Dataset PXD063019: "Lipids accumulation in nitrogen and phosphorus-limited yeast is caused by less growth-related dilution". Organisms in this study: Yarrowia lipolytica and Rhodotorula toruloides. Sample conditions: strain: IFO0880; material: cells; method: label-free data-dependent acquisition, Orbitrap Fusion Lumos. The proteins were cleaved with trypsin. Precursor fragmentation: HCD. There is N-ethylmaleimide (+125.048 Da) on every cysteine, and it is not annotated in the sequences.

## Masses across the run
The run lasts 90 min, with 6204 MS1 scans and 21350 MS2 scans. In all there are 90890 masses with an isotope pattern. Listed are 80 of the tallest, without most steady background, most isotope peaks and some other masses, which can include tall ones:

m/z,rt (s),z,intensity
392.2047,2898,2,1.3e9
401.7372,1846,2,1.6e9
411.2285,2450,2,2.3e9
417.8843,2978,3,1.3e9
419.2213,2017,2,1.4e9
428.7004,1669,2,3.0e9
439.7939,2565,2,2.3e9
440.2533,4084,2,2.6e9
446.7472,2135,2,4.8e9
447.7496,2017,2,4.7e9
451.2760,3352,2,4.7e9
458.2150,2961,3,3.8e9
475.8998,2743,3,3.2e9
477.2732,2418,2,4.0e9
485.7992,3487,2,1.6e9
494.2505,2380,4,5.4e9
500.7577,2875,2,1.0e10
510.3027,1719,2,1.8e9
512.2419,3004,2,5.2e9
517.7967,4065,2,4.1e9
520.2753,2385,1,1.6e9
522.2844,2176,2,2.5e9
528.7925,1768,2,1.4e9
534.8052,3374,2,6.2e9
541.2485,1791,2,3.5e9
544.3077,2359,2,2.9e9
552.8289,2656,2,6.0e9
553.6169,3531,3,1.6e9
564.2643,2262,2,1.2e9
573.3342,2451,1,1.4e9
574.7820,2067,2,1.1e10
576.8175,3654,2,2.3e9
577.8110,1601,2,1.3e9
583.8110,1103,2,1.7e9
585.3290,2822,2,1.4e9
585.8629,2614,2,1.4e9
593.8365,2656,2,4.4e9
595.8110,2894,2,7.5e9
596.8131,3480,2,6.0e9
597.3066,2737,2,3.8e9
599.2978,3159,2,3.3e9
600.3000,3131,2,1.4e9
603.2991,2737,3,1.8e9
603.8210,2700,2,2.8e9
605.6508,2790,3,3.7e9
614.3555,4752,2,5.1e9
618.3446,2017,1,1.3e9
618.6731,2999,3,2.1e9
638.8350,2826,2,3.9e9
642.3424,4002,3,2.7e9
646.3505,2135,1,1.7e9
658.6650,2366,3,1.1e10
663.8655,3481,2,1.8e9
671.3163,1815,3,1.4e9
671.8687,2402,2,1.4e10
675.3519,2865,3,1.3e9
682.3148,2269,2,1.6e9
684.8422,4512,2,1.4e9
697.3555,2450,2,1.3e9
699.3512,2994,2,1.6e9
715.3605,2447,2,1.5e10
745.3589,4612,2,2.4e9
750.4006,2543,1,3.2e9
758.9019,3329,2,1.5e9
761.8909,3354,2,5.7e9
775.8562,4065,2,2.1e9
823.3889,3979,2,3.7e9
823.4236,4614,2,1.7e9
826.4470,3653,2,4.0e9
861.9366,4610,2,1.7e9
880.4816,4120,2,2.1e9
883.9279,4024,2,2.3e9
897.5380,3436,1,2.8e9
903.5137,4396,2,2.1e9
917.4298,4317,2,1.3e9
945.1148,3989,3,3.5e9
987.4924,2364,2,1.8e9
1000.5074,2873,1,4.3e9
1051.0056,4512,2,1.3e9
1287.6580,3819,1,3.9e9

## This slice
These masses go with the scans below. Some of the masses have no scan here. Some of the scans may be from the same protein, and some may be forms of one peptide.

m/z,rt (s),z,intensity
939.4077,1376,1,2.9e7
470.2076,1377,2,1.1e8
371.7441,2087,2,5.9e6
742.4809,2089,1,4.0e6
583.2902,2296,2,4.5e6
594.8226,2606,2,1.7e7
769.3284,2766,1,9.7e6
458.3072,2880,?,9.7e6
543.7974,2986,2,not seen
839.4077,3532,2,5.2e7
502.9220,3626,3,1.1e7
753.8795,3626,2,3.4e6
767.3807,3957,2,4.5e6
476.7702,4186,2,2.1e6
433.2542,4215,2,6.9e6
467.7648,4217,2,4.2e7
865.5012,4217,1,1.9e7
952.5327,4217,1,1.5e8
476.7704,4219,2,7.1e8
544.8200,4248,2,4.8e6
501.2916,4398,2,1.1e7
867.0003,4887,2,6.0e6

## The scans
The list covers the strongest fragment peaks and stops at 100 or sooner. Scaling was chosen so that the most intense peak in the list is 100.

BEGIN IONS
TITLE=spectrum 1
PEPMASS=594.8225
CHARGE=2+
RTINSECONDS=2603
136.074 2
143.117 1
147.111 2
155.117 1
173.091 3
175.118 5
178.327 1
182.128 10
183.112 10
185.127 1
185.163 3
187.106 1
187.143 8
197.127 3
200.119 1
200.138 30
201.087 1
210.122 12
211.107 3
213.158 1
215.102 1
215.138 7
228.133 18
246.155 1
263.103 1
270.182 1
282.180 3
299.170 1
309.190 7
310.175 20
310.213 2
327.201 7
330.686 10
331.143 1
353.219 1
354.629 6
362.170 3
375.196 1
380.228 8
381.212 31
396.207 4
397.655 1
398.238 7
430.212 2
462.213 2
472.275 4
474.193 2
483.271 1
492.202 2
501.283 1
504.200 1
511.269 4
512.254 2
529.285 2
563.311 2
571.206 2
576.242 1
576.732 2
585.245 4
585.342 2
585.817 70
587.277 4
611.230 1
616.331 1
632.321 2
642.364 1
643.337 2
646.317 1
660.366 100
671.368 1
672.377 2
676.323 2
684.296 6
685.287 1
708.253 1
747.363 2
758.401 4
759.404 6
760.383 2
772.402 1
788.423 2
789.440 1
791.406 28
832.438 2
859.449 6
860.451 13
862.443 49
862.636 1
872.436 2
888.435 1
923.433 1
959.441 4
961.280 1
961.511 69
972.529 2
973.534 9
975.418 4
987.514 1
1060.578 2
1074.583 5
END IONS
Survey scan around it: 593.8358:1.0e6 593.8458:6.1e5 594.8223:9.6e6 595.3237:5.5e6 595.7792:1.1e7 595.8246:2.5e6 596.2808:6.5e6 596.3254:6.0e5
Top hit: QVVAMPTTSVR - 99%
From: Elongation factor Ts, mitochondrial (FGENESH: predicted gene_17.84, A0A0K3CS77)
Matched peaks: 660.366: y6; 585.817: parent-18^2; 961.511: y9; 862.443: y8; 381.212: b4-17; 200.138: a2; 791.406: y7; 310.175: b3-17; 228.133: b2; 210.122: b2-18; 330.686: y6^2; 380.228: b4-18; 327.201: b3; 309.190: b3-18; 398.238: b4; 175.118: y1; 396.207: y7^2; 511.269: b5-18; 211.107: b2-17; 563.311: y5; 643.337: y6-17; 1060.578: y10; 512.254: b5-17; 187.106: internal SV; 270.182: internal VVA
Another precursor seems to contribute: ITITSAQPLDK [z=2] - 147.111: y1; 215.138: b2; 472.275: y4; 671.368: y6; 758.401: y7; 859.449: y8; 972.529: y9

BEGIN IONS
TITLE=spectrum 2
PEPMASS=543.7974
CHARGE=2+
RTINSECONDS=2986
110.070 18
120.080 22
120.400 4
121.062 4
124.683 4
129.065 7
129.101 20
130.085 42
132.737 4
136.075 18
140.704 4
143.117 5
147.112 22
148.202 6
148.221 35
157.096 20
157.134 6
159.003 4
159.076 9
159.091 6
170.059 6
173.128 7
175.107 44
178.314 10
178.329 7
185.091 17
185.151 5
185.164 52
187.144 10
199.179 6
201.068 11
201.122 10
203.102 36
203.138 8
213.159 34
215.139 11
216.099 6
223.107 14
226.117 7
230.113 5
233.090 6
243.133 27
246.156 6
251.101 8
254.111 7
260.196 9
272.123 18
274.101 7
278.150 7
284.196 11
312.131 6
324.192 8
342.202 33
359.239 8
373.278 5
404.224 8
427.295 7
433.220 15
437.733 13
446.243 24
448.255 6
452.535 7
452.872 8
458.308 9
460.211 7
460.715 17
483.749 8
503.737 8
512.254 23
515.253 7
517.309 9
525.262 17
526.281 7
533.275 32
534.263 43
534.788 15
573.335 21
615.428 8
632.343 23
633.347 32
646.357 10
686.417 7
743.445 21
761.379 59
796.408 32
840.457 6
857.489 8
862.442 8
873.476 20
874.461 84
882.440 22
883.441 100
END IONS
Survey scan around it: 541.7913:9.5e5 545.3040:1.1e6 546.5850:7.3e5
Top hit: GATNGLDVLAR - 90%
From: RHTO0S13e03730g1_1 (RHTO0S_13e03730g, A0A061BAG9)
Matched peaks: 573.335: y5; 743.445: y7; 534.788: parent-18^2; 458.308: y4; 857.489: y8; 359.239: y3; 129.065: b2; 686.417: y6; 246.156: y2; 840.457: y8-17; 230.113: b3

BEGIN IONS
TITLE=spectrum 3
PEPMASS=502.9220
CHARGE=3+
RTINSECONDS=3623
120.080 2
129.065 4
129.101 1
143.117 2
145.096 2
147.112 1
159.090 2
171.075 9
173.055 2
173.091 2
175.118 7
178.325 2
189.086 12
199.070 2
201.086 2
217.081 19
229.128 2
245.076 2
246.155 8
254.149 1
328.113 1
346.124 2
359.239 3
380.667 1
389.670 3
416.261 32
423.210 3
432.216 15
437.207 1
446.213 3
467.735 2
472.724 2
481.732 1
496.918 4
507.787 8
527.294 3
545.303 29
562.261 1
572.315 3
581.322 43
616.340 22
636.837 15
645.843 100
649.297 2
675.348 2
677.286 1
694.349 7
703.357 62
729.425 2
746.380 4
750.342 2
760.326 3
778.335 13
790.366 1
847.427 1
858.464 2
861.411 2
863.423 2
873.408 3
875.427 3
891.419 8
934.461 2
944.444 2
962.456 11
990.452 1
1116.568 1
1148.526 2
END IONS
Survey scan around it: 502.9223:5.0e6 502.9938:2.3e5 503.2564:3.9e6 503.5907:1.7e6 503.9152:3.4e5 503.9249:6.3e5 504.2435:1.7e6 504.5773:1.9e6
Top hit: TDEFRELAEGIAR - 99%
From: Elongation factor Ts, mitochondrial (FGENESH: predicted gene_17.84, A0A0K3CS77)
Matched peaks: 645.843: y11^2; 703.357: y12^2; 581.322: y10^2; 416.261: y4; 545.303: y5; 616.340: y6; 217.081: b2; 636.837: y11-18^2; 778.335: b6; 189.086: a2; 962.456: b8; 891.419: b7; 507.787: y9^2; 246.155: y2; 694.349: y12-18^2; 175.118: y1; 496.918: parent-18^3; 760.326: b6-18; 527.294: y5-18; 359.239: y3; 389.670: b6^2; 873.408: b7-18; 446.213: b7^2; 572.315: y10-18^2; 346.124: b3; 201.086: internal AE; 858.464: y8; 750.342: a6; 229.128: y2-17; 120.080: immonium F; 863.423: a7; 729.425: y7; 1148.526: b10; 944.444: b8-18; 245.076: internal DE; 649.297: b5; 199.070: b2-18; 173.091: internal AE-28; 472.724: b8-18^2; 934.461: a8; 481.732: b8^2; 562.261: internal EFRE; 380.667: b6-18^2; 437.207: b7-18^2; 328.113: b3-18

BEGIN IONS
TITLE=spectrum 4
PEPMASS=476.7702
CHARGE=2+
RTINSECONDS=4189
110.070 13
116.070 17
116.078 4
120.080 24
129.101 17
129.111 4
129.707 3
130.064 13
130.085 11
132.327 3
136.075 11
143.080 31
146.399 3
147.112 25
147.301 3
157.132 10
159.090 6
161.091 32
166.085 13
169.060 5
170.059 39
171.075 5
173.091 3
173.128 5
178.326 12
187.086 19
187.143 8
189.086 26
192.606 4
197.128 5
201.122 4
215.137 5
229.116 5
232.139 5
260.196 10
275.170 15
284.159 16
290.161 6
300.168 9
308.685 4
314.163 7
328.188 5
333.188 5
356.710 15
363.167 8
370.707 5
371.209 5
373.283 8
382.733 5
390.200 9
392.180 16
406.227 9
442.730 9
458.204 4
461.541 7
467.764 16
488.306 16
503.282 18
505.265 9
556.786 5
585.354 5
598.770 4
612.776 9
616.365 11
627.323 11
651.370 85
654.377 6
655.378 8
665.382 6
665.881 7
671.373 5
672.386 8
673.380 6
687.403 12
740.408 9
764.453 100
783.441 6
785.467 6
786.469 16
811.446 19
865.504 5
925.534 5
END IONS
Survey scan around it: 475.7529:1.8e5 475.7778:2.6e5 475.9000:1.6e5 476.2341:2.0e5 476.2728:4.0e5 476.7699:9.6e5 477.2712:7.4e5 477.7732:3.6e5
Top hit: STLYDLLK - 99%
From: Aspartate aminotransferase (Rt10032_c05g2275, A0A511KD06)
Matched peaks: 764.453: y6; 651.370: y5; 161.091: a2; 189.086: b2; 147.112: y1; 129.101: y1-18; 392.180: internal LYD; 488.306: y4; 284.159: b3-18; 467.764: parent-18^2; 130.085: y1-17; 136.075: immonium Y; 260.196: y2; 505.265: internal LYDL; 373.283: y3; 865.504: y7; 171.075: b2-18; 382.733: y6^2

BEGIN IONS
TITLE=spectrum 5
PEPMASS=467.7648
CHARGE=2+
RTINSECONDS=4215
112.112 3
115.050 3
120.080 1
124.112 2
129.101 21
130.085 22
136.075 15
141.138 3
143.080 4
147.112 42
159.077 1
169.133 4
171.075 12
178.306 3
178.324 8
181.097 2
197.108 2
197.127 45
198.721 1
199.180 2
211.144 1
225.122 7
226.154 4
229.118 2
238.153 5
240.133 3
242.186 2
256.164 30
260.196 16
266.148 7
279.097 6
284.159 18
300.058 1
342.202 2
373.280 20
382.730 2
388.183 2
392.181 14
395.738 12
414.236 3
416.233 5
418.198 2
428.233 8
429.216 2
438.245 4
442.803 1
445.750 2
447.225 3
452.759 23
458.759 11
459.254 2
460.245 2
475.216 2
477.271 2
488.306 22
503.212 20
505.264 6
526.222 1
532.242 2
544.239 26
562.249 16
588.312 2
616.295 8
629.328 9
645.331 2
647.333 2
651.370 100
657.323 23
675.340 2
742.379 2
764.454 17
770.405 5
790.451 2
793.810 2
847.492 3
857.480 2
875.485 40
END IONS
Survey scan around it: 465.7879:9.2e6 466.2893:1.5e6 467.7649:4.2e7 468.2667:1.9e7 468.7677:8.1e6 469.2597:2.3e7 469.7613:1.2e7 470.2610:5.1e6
Relative to scan 4, the neutral mass is about 18.01 Da lighter. Recurring here: scan 4's y1, y2, y3, y4, y5, y6 and y6^2. Shifted by that mass: that scan's b2 to 171.075, y7 to 847.492.
Top hit: ST[Dehydrated]LYDLLK - 65%; S[Dehydrated]TLYDLLK - 20%
Same sequence; the site is what is uncertain.
From: Aspartate aminotransferase (Rt10032_c05g2275, A0A511KD06)
Matched peaks, assuming the first: 651.370: y5; 197.127: internal T[Dehydrated]L; 147.112: y1; 256.164: a3; 544.239: b5-18; 657.323: b6-18; 130.085: y1-17; 488.306: y4; 129.101: y1-18; 373.280: y3; 284.159: b3; 764.454: y6; 260.196: y2; 562.249: b5; 136.075: immonium Y; 392.181: internal LYD; 171.075: b2; 458.759: parent-18^2; 266.148: b3-18; 279.097: internal YD; 505.264: internal LYDL; 770.405: b7-18; 143.080: a2; 169.133: internal T[Dehydrated]L-28; 847.492: y7; 447.225: b4; 429.216: b4-18; 475.216: internal T[Dehydrated]LYD; 382.730: y6^2; 242.186: y2-18; 342.202: internal DLL; 675.340: b6; 229.118: internal DL; 459.254: parent-17^2

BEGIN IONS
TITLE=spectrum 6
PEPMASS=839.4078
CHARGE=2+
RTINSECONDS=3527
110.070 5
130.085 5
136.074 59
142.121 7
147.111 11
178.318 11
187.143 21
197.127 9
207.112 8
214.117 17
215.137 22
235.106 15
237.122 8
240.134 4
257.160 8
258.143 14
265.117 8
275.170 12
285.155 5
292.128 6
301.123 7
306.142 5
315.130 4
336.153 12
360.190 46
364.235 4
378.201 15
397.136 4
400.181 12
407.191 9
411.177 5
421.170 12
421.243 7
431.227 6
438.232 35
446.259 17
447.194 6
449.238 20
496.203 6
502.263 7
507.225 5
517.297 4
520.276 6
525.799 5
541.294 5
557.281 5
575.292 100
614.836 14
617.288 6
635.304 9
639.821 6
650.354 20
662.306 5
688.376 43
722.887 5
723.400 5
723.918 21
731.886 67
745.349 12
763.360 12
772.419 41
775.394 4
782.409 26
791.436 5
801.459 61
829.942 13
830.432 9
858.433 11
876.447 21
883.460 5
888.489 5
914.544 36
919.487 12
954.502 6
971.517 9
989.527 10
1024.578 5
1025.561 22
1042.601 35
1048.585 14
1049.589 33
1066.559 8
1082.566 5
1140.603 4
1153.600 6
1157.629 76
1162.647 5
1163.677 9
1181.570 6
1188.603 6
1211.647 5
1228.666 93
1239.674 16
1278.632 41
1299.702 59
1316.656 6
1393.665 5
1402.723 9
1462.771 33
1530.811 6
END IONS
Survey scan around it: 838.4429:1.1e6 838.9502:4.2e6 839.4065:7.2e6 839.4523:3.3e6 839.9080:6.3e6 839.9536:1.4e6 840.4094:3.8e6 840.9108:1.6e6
Top hit: VNADPDFFPGTAPTTK - 90%
From: Uncharacterized protein (FGENESH: predicted gene_11.199, A0A0K3CMB3)
Matched peaks: 1278.632: y12; 772.419: y8; 214.117: b2; 446.259: y4; 378.201: y8-17^2; 400.181: b4; 919.487: y9; 147.111: y1; 257.160: a3; 1066.559: y10; 1181.570: y11; 639.821: y12^2; 285.155: b3; 1393.665: y13; 130.085: y1-17; 517.297: y5

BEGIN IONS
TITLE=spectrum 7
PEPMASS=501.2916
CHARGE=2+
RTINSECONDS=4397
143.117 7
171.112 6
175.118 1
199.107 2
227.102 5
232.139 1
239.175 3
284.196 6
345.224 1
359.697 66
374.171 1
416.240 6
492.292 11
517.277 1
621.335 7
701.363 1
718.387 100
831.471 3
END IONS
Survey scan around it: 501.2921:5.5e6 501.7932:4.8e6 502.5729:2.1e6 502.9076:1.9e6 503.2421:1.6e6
Top hit: GLIPEFIGR - 99%
From: Putative ATP-dependent Clp-type protease (FGENESH: predicted gene_11.104, A0A0K3CM21)
Matched peaks: 718.387: y6; 359.697: y6^2; 492.292: y4; 143.117: a2; 621.335: y5; 171.112: b2; 416.240: y7^2; 284.196: b3; 227.102: internal PE; 831.471: y7; 199.107: internal PE-28; 374.171: internal PEF; 345.224: y3; 232.139: y2; 175.118: y1; 701.363: y6-17

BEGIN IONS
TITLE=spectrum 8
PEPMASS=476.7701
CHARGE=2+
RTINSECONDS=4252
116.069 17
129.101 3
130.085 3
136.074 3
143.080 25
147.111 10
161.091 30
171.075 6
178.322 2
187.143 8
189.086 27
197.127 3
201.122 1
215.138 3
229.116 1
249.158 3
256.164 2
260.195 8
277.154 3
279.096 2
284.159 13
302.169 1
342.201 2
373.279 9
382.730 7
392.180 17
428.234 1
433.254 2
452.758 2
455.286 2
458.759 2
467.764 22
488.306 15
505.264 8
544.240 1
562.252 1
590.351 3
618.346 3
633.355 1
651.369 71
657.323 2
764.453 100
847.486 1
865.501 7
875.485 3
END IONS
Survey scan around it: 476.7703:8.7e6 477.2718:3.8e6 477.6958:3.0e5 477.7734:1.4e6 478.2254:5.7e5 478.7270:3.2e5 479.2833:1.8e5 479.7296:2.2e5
Same precursor as scan 4. Recurring here: scan 4's y1, y2, y3, y4, y5, y6, y6^2 and y7.
Top hit: STLYDLLK - 99%
From: Aspartate aminotransferase (Rt10032_c05g2275, A0A511KD06)
Matched peaks: 764.453: y6; 651.369: y5; 161.091: a2; 189.086: b2; 467.764: parent-18^2; 392.180: internal LYD; 488.306: y4; 284.159: b3-18; 147.111: y1; 373.279: y3; 505.264: internal LYDL; 260.195: y2; 187.143: internal TL-28; 382.730: y6^2; 865.501: y7; 171.075: b2-18; 249.158: internal LY-28; 129.101: y1-18; 197.127: internal TL-18; 215.138: internal TL; 130.085: y1-17; 277.154: internal LY; 136.074: immonium Y; 433.254: y7^2; 342.201: internal DLL; 279.096: internal YD; 302.169: b3; 229.116: internal DL; 201.122: internal DL-28; 847.486: y7-18; 562.252: b5-18; 633.355: y5-18

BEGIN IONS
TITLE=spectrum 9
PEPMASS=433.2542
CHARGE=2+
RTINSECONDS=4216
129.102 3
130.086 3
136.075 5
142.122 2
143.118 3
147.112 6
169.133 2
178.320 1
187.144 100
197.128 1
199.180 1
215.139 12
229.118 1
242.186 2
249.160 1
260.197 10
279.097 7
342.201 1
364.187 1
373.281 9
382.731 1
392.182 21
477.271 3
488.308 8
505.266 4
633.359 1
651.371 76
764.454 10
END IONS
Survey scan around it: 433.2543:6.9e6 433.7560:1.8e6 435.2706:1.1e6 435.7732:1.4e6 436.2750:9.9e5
Against scan 8, this peptide measures about 87.03 Da lighter. Shared peaks include that scan's y1, y2, y3, y4, y5, y6 and y6^2. Shifted by that mass: scan 8's b3 to 215.139 (b2 here).
Top hit: TLYDLLK - 99%
From: Aspartate aminotransferase (Rt10032_c05g2275, A0A511KD06)
Matched peaks: 187.144: a2; 651.371: y5; 392.182: internal LYD; 215.139: b2; 764.454: y6; 260.197: y2; 373.281: y3; 488.308: y4; 279.097: internal YD; 147.112: y1; 136.075: immonium Y; 505.266: internal LYDL; 129.102: y1-18; 130.086: y1-17; 242.186: y2-18; 633.359: y5-18; 342.201: internal DLL; 229.118: internal DL; 197.128: b2-18; 382.731: y6^2

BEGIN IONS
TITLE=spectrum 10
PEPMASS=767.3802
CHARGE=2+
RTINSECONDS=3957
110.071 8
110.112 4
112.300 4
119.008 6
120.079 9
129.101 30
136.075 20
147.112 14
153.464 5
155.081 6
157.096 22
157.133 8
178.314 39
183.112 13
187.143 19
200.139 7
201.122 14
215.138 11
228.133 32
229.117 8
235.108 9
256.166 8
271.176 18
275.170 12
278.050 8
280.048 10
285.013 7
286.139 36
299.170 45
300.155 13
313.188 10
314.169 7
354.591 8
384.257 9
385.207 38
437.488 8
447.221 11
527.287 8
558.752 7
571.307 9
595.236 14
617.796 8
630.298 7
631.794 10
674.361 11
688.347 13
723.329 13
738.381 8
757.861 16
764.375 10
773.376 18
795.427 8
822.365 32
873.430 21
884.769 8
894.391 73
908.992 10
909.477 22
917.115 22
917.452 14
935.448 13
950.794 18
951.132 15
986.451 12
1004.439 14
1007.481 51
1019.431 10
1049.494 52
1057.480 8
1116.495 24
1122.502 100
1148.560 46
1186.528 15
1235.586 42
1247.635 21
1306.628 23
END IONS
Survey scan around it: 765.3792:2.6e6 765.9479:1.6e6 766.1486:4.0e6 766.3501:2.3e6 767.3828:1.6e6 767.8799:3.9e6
Top hit: AGVAIDLGNFEGDGAK - 99%
From: Putative ATP-dependent Clp-type protease (FGENESH: predicted gene_11.104, A0A0K3CM21)
Matched peaks: 1122.502: y11; 894.391: y9; 1007.481: y10; 299.170: b4; 1235.586: y12; 286.139: internal DLG; 228.133: b3; 129.101: y1-18; 1306.628: y13; 271.176: a4; 201.122: y2-17; 147.112: y1; 723.329: y7; 300.155: internal AID; 275.170: y3; 447.221: y5; 120.079: immonium F; 527.287: b6; 200.139: a3

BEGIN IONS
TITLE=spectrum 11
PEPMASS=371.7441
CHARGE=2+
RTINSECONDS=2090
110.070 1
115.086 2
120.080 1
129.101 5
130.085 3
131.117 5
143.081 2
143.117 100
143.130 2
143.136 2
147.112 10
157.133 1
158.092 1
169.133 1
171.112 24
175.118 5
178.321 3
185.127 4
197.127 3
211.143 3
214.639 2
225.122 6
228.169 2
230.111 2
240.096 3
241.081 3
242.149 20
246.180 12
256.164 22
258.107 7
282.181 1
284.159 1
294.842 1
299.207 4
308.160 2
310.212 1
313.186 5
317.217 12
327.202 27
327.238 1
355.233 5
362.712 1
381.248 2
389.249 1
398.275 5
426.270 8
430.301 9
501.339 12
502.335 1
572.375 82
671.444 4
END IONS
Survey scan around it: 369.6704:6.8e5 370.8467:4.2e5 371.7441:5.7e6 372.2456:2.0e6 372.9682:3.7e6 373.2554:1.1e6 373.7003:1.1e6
Top hit: AVAALAVK - 99%
From: Putative ATP-dependent Clp-type protease (FGENESH: predicted gene_11.104, A0A0K3CM21)
Matched peaks: 143.117: a2; 572.375: y6; 327.202: internal AALA; 171.112: b2; 256.164: internal AAL; 242.149: b3; 501.339: y5; 317.217: y3; 246.180: y2; 147.112: y1; 430.301: y4; 426.270: b5; 398.275: a5; 313.186: b4; 129.101: y1-18; 355.233: internal VAAL; 299.207: y3-18; 671.444: y7; 185.127: internal AL; 130.085: y1-17; 228.169: y2-18; 143.081: internal AA; 115.086: internal AA-28; 157.133: internal AL-28

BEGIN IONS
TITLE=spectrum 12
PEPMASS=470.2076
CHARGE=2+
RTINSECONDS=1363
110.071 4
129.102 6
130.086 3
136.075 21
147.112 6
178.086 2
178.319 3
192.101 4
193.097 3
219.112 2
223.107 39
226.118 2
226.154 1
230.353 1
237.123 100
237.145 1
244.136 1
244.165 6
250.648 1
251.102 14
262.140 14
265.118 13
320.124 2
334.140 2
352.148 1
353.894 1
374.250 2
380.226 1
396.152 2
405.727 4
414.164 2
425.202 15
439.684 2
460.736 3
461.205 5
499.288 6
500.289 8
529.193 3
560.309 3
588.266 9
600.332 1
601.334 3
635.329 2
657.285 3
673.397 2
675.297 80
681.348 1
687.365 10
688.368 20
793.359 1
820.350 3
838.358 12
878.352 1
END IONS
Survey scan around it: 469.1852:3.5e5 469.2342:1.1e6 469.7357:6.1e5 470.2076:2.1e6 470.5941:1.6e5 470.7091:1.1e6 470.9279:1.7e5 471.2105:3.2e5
Top hit: TYSYYDK - 99%
From: Aspartate aminotransferase (Rt10032_c05g2275, A0A511KD06)
Matched peaks: 237.123: a2; 675.297: y5; 223.107: internal YS-28; 136.075: immonium Y; 425.202: y3; 251.102: internal YS; 262.140: y2; 265.118: b2; 838.358: y6; 588.266: y4; 147.112: y1; 129.102: y1-18; 461.205: parent-18^2; 529.193: internal SYYD; 820.350: y6-18; 657.285: y5-18; 130.086: y1-17; 414.164: internal YSY; 396.152: internal YSY-18; 334.140: b3-18; 352.148: b3

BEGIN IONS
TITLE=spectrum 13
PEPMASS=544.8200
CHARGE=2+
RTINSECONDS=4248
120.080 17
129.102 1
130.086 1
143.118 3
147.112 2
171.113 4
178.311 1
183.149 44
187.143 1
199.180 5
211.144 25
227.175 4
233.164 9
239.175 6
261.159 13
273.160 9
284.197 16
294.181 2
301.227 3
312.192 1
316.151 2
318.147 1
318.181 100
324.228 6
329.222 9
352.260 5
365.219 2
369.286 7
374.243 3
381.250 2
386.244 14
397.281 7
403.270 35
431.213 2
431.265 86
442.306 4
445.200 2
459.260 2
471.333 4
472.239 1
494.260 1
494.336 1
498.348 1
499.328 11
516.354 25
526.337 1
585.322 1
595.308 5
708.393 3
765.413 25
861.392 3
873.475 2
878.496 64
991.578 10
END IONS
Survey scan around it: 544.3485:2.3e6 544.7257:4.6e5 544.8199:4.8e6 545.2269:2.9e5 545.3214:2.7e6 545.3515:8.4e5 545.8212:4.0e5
Top hit: PILGITEAFK - 99%
From: Aspartate aminotransferase (Rt10032_c05g2275, A0A511KD06)
Matched peaks: 878.496: y8; 183.149: a2; 765.413: y7; 211.144: b2; 120.080: immonium F; 284.197: internal ILG; 991.578: y9; 397.281: internal ILGI; 324.228: b3; 595.308: y5; 708.393: y6; 147.112: y1; 365.219: y3; 294.181: y2; 381.250: b4; 494.260: y4; 130.086: y1-17; 494.336: b5; 129.102: y1-18

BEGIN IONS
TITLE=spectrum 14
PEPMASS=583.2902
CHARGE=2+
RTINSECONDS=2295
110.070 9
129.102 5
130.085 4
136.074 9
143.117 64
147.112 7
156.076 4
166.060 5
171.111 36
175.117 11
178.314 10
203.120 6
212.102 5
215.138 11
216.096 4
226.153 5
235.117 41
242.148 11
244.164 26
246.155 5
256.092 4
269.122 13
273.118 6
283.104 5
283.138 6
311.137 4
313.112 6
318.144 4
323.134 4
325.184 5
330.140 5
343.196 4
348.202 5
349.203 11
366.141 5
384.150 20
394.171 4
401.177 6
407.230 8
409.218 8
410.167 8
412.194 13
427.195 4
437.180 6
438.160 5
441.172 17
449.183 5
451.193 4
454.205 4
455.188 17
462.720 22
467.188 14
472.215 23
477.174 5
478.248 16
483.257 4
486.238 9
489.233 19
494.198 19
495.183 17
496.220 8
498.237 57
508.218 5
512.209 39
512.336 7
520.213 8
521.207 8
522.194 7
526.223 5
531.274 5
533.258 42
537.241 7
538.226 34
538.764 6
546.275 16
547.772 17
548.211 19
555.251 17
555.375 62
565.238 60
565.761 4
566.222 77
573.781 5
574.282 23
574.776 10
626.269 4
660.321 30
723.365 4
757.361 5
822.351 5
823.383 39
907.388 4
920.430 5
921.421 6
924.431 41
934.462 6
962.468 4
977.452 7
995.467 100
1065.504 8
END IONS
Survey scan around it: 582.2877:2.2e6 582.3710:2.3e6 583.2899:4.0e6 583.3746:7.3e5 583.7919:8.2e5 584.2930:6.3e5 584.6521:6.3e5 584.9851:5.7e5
Top hit: AVATYNHYAR - 99%
From: Putative ATP-dependent Clp-type protease (FGENESH: predicted gene_11.104, A0A0K3CM21)
Matched peaks: 995.467: y8; 143.117: a2; 498.237: y8^2; 924.431: y7; 823.383: y6; 171.111: b2; 660.321: y5; 574.282: parent-18^2; 462.720: y7^2; 489.233: y8-18^2; 547.772: y9^2; 546.275: y4; 412.194: y6^2; 175.117: y1; 242.148: b3; 574.776: parent-17^2; 110.070: immonium H; 136.074: immonium Y; 409.218: y3; 977.452: y8-18; 538.764: y9-18^2; 920.430: b8; 325.184: b4-18; 246.155: y2; 757.361: b7; 454.205: y7-17^2; 343.196: b4

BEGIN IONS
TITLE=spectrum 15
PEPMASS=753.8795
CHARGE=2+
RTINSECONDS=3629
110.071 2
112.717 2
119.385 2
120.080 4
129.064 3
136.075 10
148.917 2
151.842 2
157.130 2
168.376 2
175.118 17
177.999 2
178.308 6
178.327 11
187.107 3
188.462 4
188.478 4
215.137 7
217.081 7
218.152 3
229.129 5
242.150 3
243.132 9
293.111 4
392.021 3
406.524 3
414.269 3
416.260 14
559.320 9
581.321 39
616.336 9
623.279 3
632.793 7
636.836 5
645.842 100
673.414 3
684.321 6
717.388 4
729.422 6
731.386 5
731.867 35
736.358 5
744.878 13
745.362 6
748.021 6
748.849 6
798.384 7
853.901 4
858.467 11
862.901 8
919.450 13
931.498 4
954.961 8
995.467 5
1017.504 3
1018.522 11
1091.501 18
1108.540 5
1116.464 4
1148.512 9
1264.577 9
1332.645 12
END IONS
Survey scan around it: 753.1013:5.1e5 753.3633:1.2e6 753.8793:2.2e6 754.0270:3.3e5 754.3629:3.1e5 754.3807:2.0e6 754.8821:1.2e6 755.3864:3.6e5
Same neutral mass as scan 3, at another charge and at about the same time. Shared peaks include that scan's b10, y1, y4, y6, y7, y8, y10^2 and y11^2.
Top hit: TDEFRELAEGIAR - 99%
From: Elongation factor Ts, mitochondrial (FGENESH: predicted gene_17.84, A0A0K3CS77)
Matched peaks: 645.842: y11^2; 581.321: y10^2; 1091.501: b9; 175.118: y1; 416.260: y4; 744.878: parent-18^2; 1332.645: b12; 858.467: y8; 243.132: internal EL; 1148.512: b10; 616.336: y6; 215.137: internal EL-28; 217.081: b2; 729.422: y7; 745.362: parent-17^2; 636.836: y11-18^2; 229.129: y2-17; 120.080: immonium F; 242.150: internal GIA

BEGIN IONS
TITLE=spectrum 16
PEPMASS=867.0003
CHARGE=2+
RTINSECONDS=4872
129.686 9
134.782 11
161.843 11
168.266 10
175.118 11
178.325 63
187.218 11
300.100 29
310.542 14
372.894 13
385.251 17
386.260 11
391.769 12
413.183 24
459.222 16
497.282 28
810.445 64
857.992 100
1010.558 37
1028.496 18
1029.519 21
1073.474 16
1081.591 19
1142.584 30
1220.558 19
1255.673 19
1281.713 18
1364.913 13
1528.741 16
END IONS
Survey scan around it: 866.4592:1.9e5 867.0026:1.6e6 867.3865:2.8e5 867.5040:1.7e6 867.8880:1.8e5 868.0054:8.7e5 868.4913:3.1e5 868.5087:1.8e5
Top hit: QPIISLASLPPEALQR - 90%
From: Uncharacterized protein (FGENESH: predicted gene_11.199, A0A0K3CMB3)
Matched peaks: 857.992: parent-18^2; 810.445: y7; 1010.558: y9; 1081.591: y10; 1281.713: y12; 175.118: y1

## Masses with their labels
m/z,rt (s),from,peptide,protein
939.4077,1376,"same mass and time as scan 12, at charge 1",TYSYYDK,Aspartate aminotransferase (A0A511KD06)
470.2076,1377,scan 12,TYSYYDK,Aspartate aminotransferase (A0A511KD06)
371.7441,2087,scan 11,AVAALAVK,Putative ATP-dependent Clp-type protease (A0A0K3CM21)
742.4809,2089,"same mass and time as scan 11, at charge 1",AVAALAVK,Putative ATP-dependent Clp-type protease (A0A0K3CM21)
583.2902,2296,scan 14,AVATYNHYAR,Putative ATP-dependent Clp-type protease (A0A0K3CM21)
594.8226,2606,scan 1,QVVAMPTTSVR,"Elongation factor Ts, mitochondrial (A0A0K3CS77)"
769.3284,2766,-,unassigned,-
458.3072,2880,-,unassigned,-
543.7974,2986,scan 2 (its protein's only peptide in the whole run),GATNGLDVLAR,RHTO0S13e03730g1_1 (A0A061BAG9) (rests on one peptide)
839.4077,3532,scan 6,VNADPDFFPGTAPTTK,Uncharacterized protein (A0A0K3CMB3)
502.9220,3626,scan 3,TDEFRELAEGIAR,"Elongation factor Ts, mitochondrial (A0A0K3CS77)"
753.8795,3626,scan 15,TDEFRELAEGIAR,"Elongation factor Ts, mitochondrial (A0A0K3CS77)"
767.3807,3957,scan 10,AGVAIDLGNFEGDGAK,Putative ATP-dependent Clp-type protease (A0A0K3CM21)
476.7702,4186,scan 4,STLYDLLK,Aspartate aminotransferase (A0A511KD06)
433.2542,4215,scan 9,TLYDLLK,Aspartate aminotransferase (A0A511KD06)
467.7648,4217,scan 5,ST[Dehydrated]LYDLLK (site uncertain),Aspartate aminotransferase (A0A511KD06)
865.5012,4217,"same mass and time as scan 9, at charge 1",TLYDLLK,Aspartate aminotransferase (A0A511KD06)
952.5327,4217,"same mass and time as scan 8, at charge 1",STLYDLLK,Aspartate aminotransferase (A0A511KD06)
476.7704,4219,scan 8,STLYDLLK,Aspartate aminotransferase (A0A511KD06)
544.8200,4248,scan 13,PILGITEAFK,Aspartate aminotransferase (A0A511KD06)
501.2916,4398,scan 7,GLIPEFIGR,Putative ATP-dependent Clp-type protease (A0A0K3CM21)
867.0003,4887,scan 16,QPIISLASLPPEALQR,Uncharacterized protein (A0A0K3CMB3)

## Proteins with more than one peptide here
- Scans 1, 3 and 15: 2 peptides of Elongation factor Ts, mitochondrial (FGENESH: predicted gene_17.84, A0A0K3CS77). These scans cover residues 137-149 and 288-298 of its 645 residues.
- Scans 4, 5, 8, 9, 12 and 13: 4 peptides of Aspartate aminotransferase (Rt10032_c05g2275, A0A511KD06). These scans cover residues 35-44, 170-176 and 348-355 of its 425 residues.
- Scans 6 and 16: 2 peptides of Uncharacterized protein (FGENESH: predicted gene_11.199, A0A0K3CMB3). These scans cover residues 23-38 and 68-83 of its 252 residues.
- Scans 7, 10, 11 and 14: 4 peptides of Putative ATP-dependent Clp-type protease (FGENESH: predicted gene_11.104, A0A0K3CM21). These scans cover residues 115-124, 186-201, 618-626 and 676-683 of its 764 residues.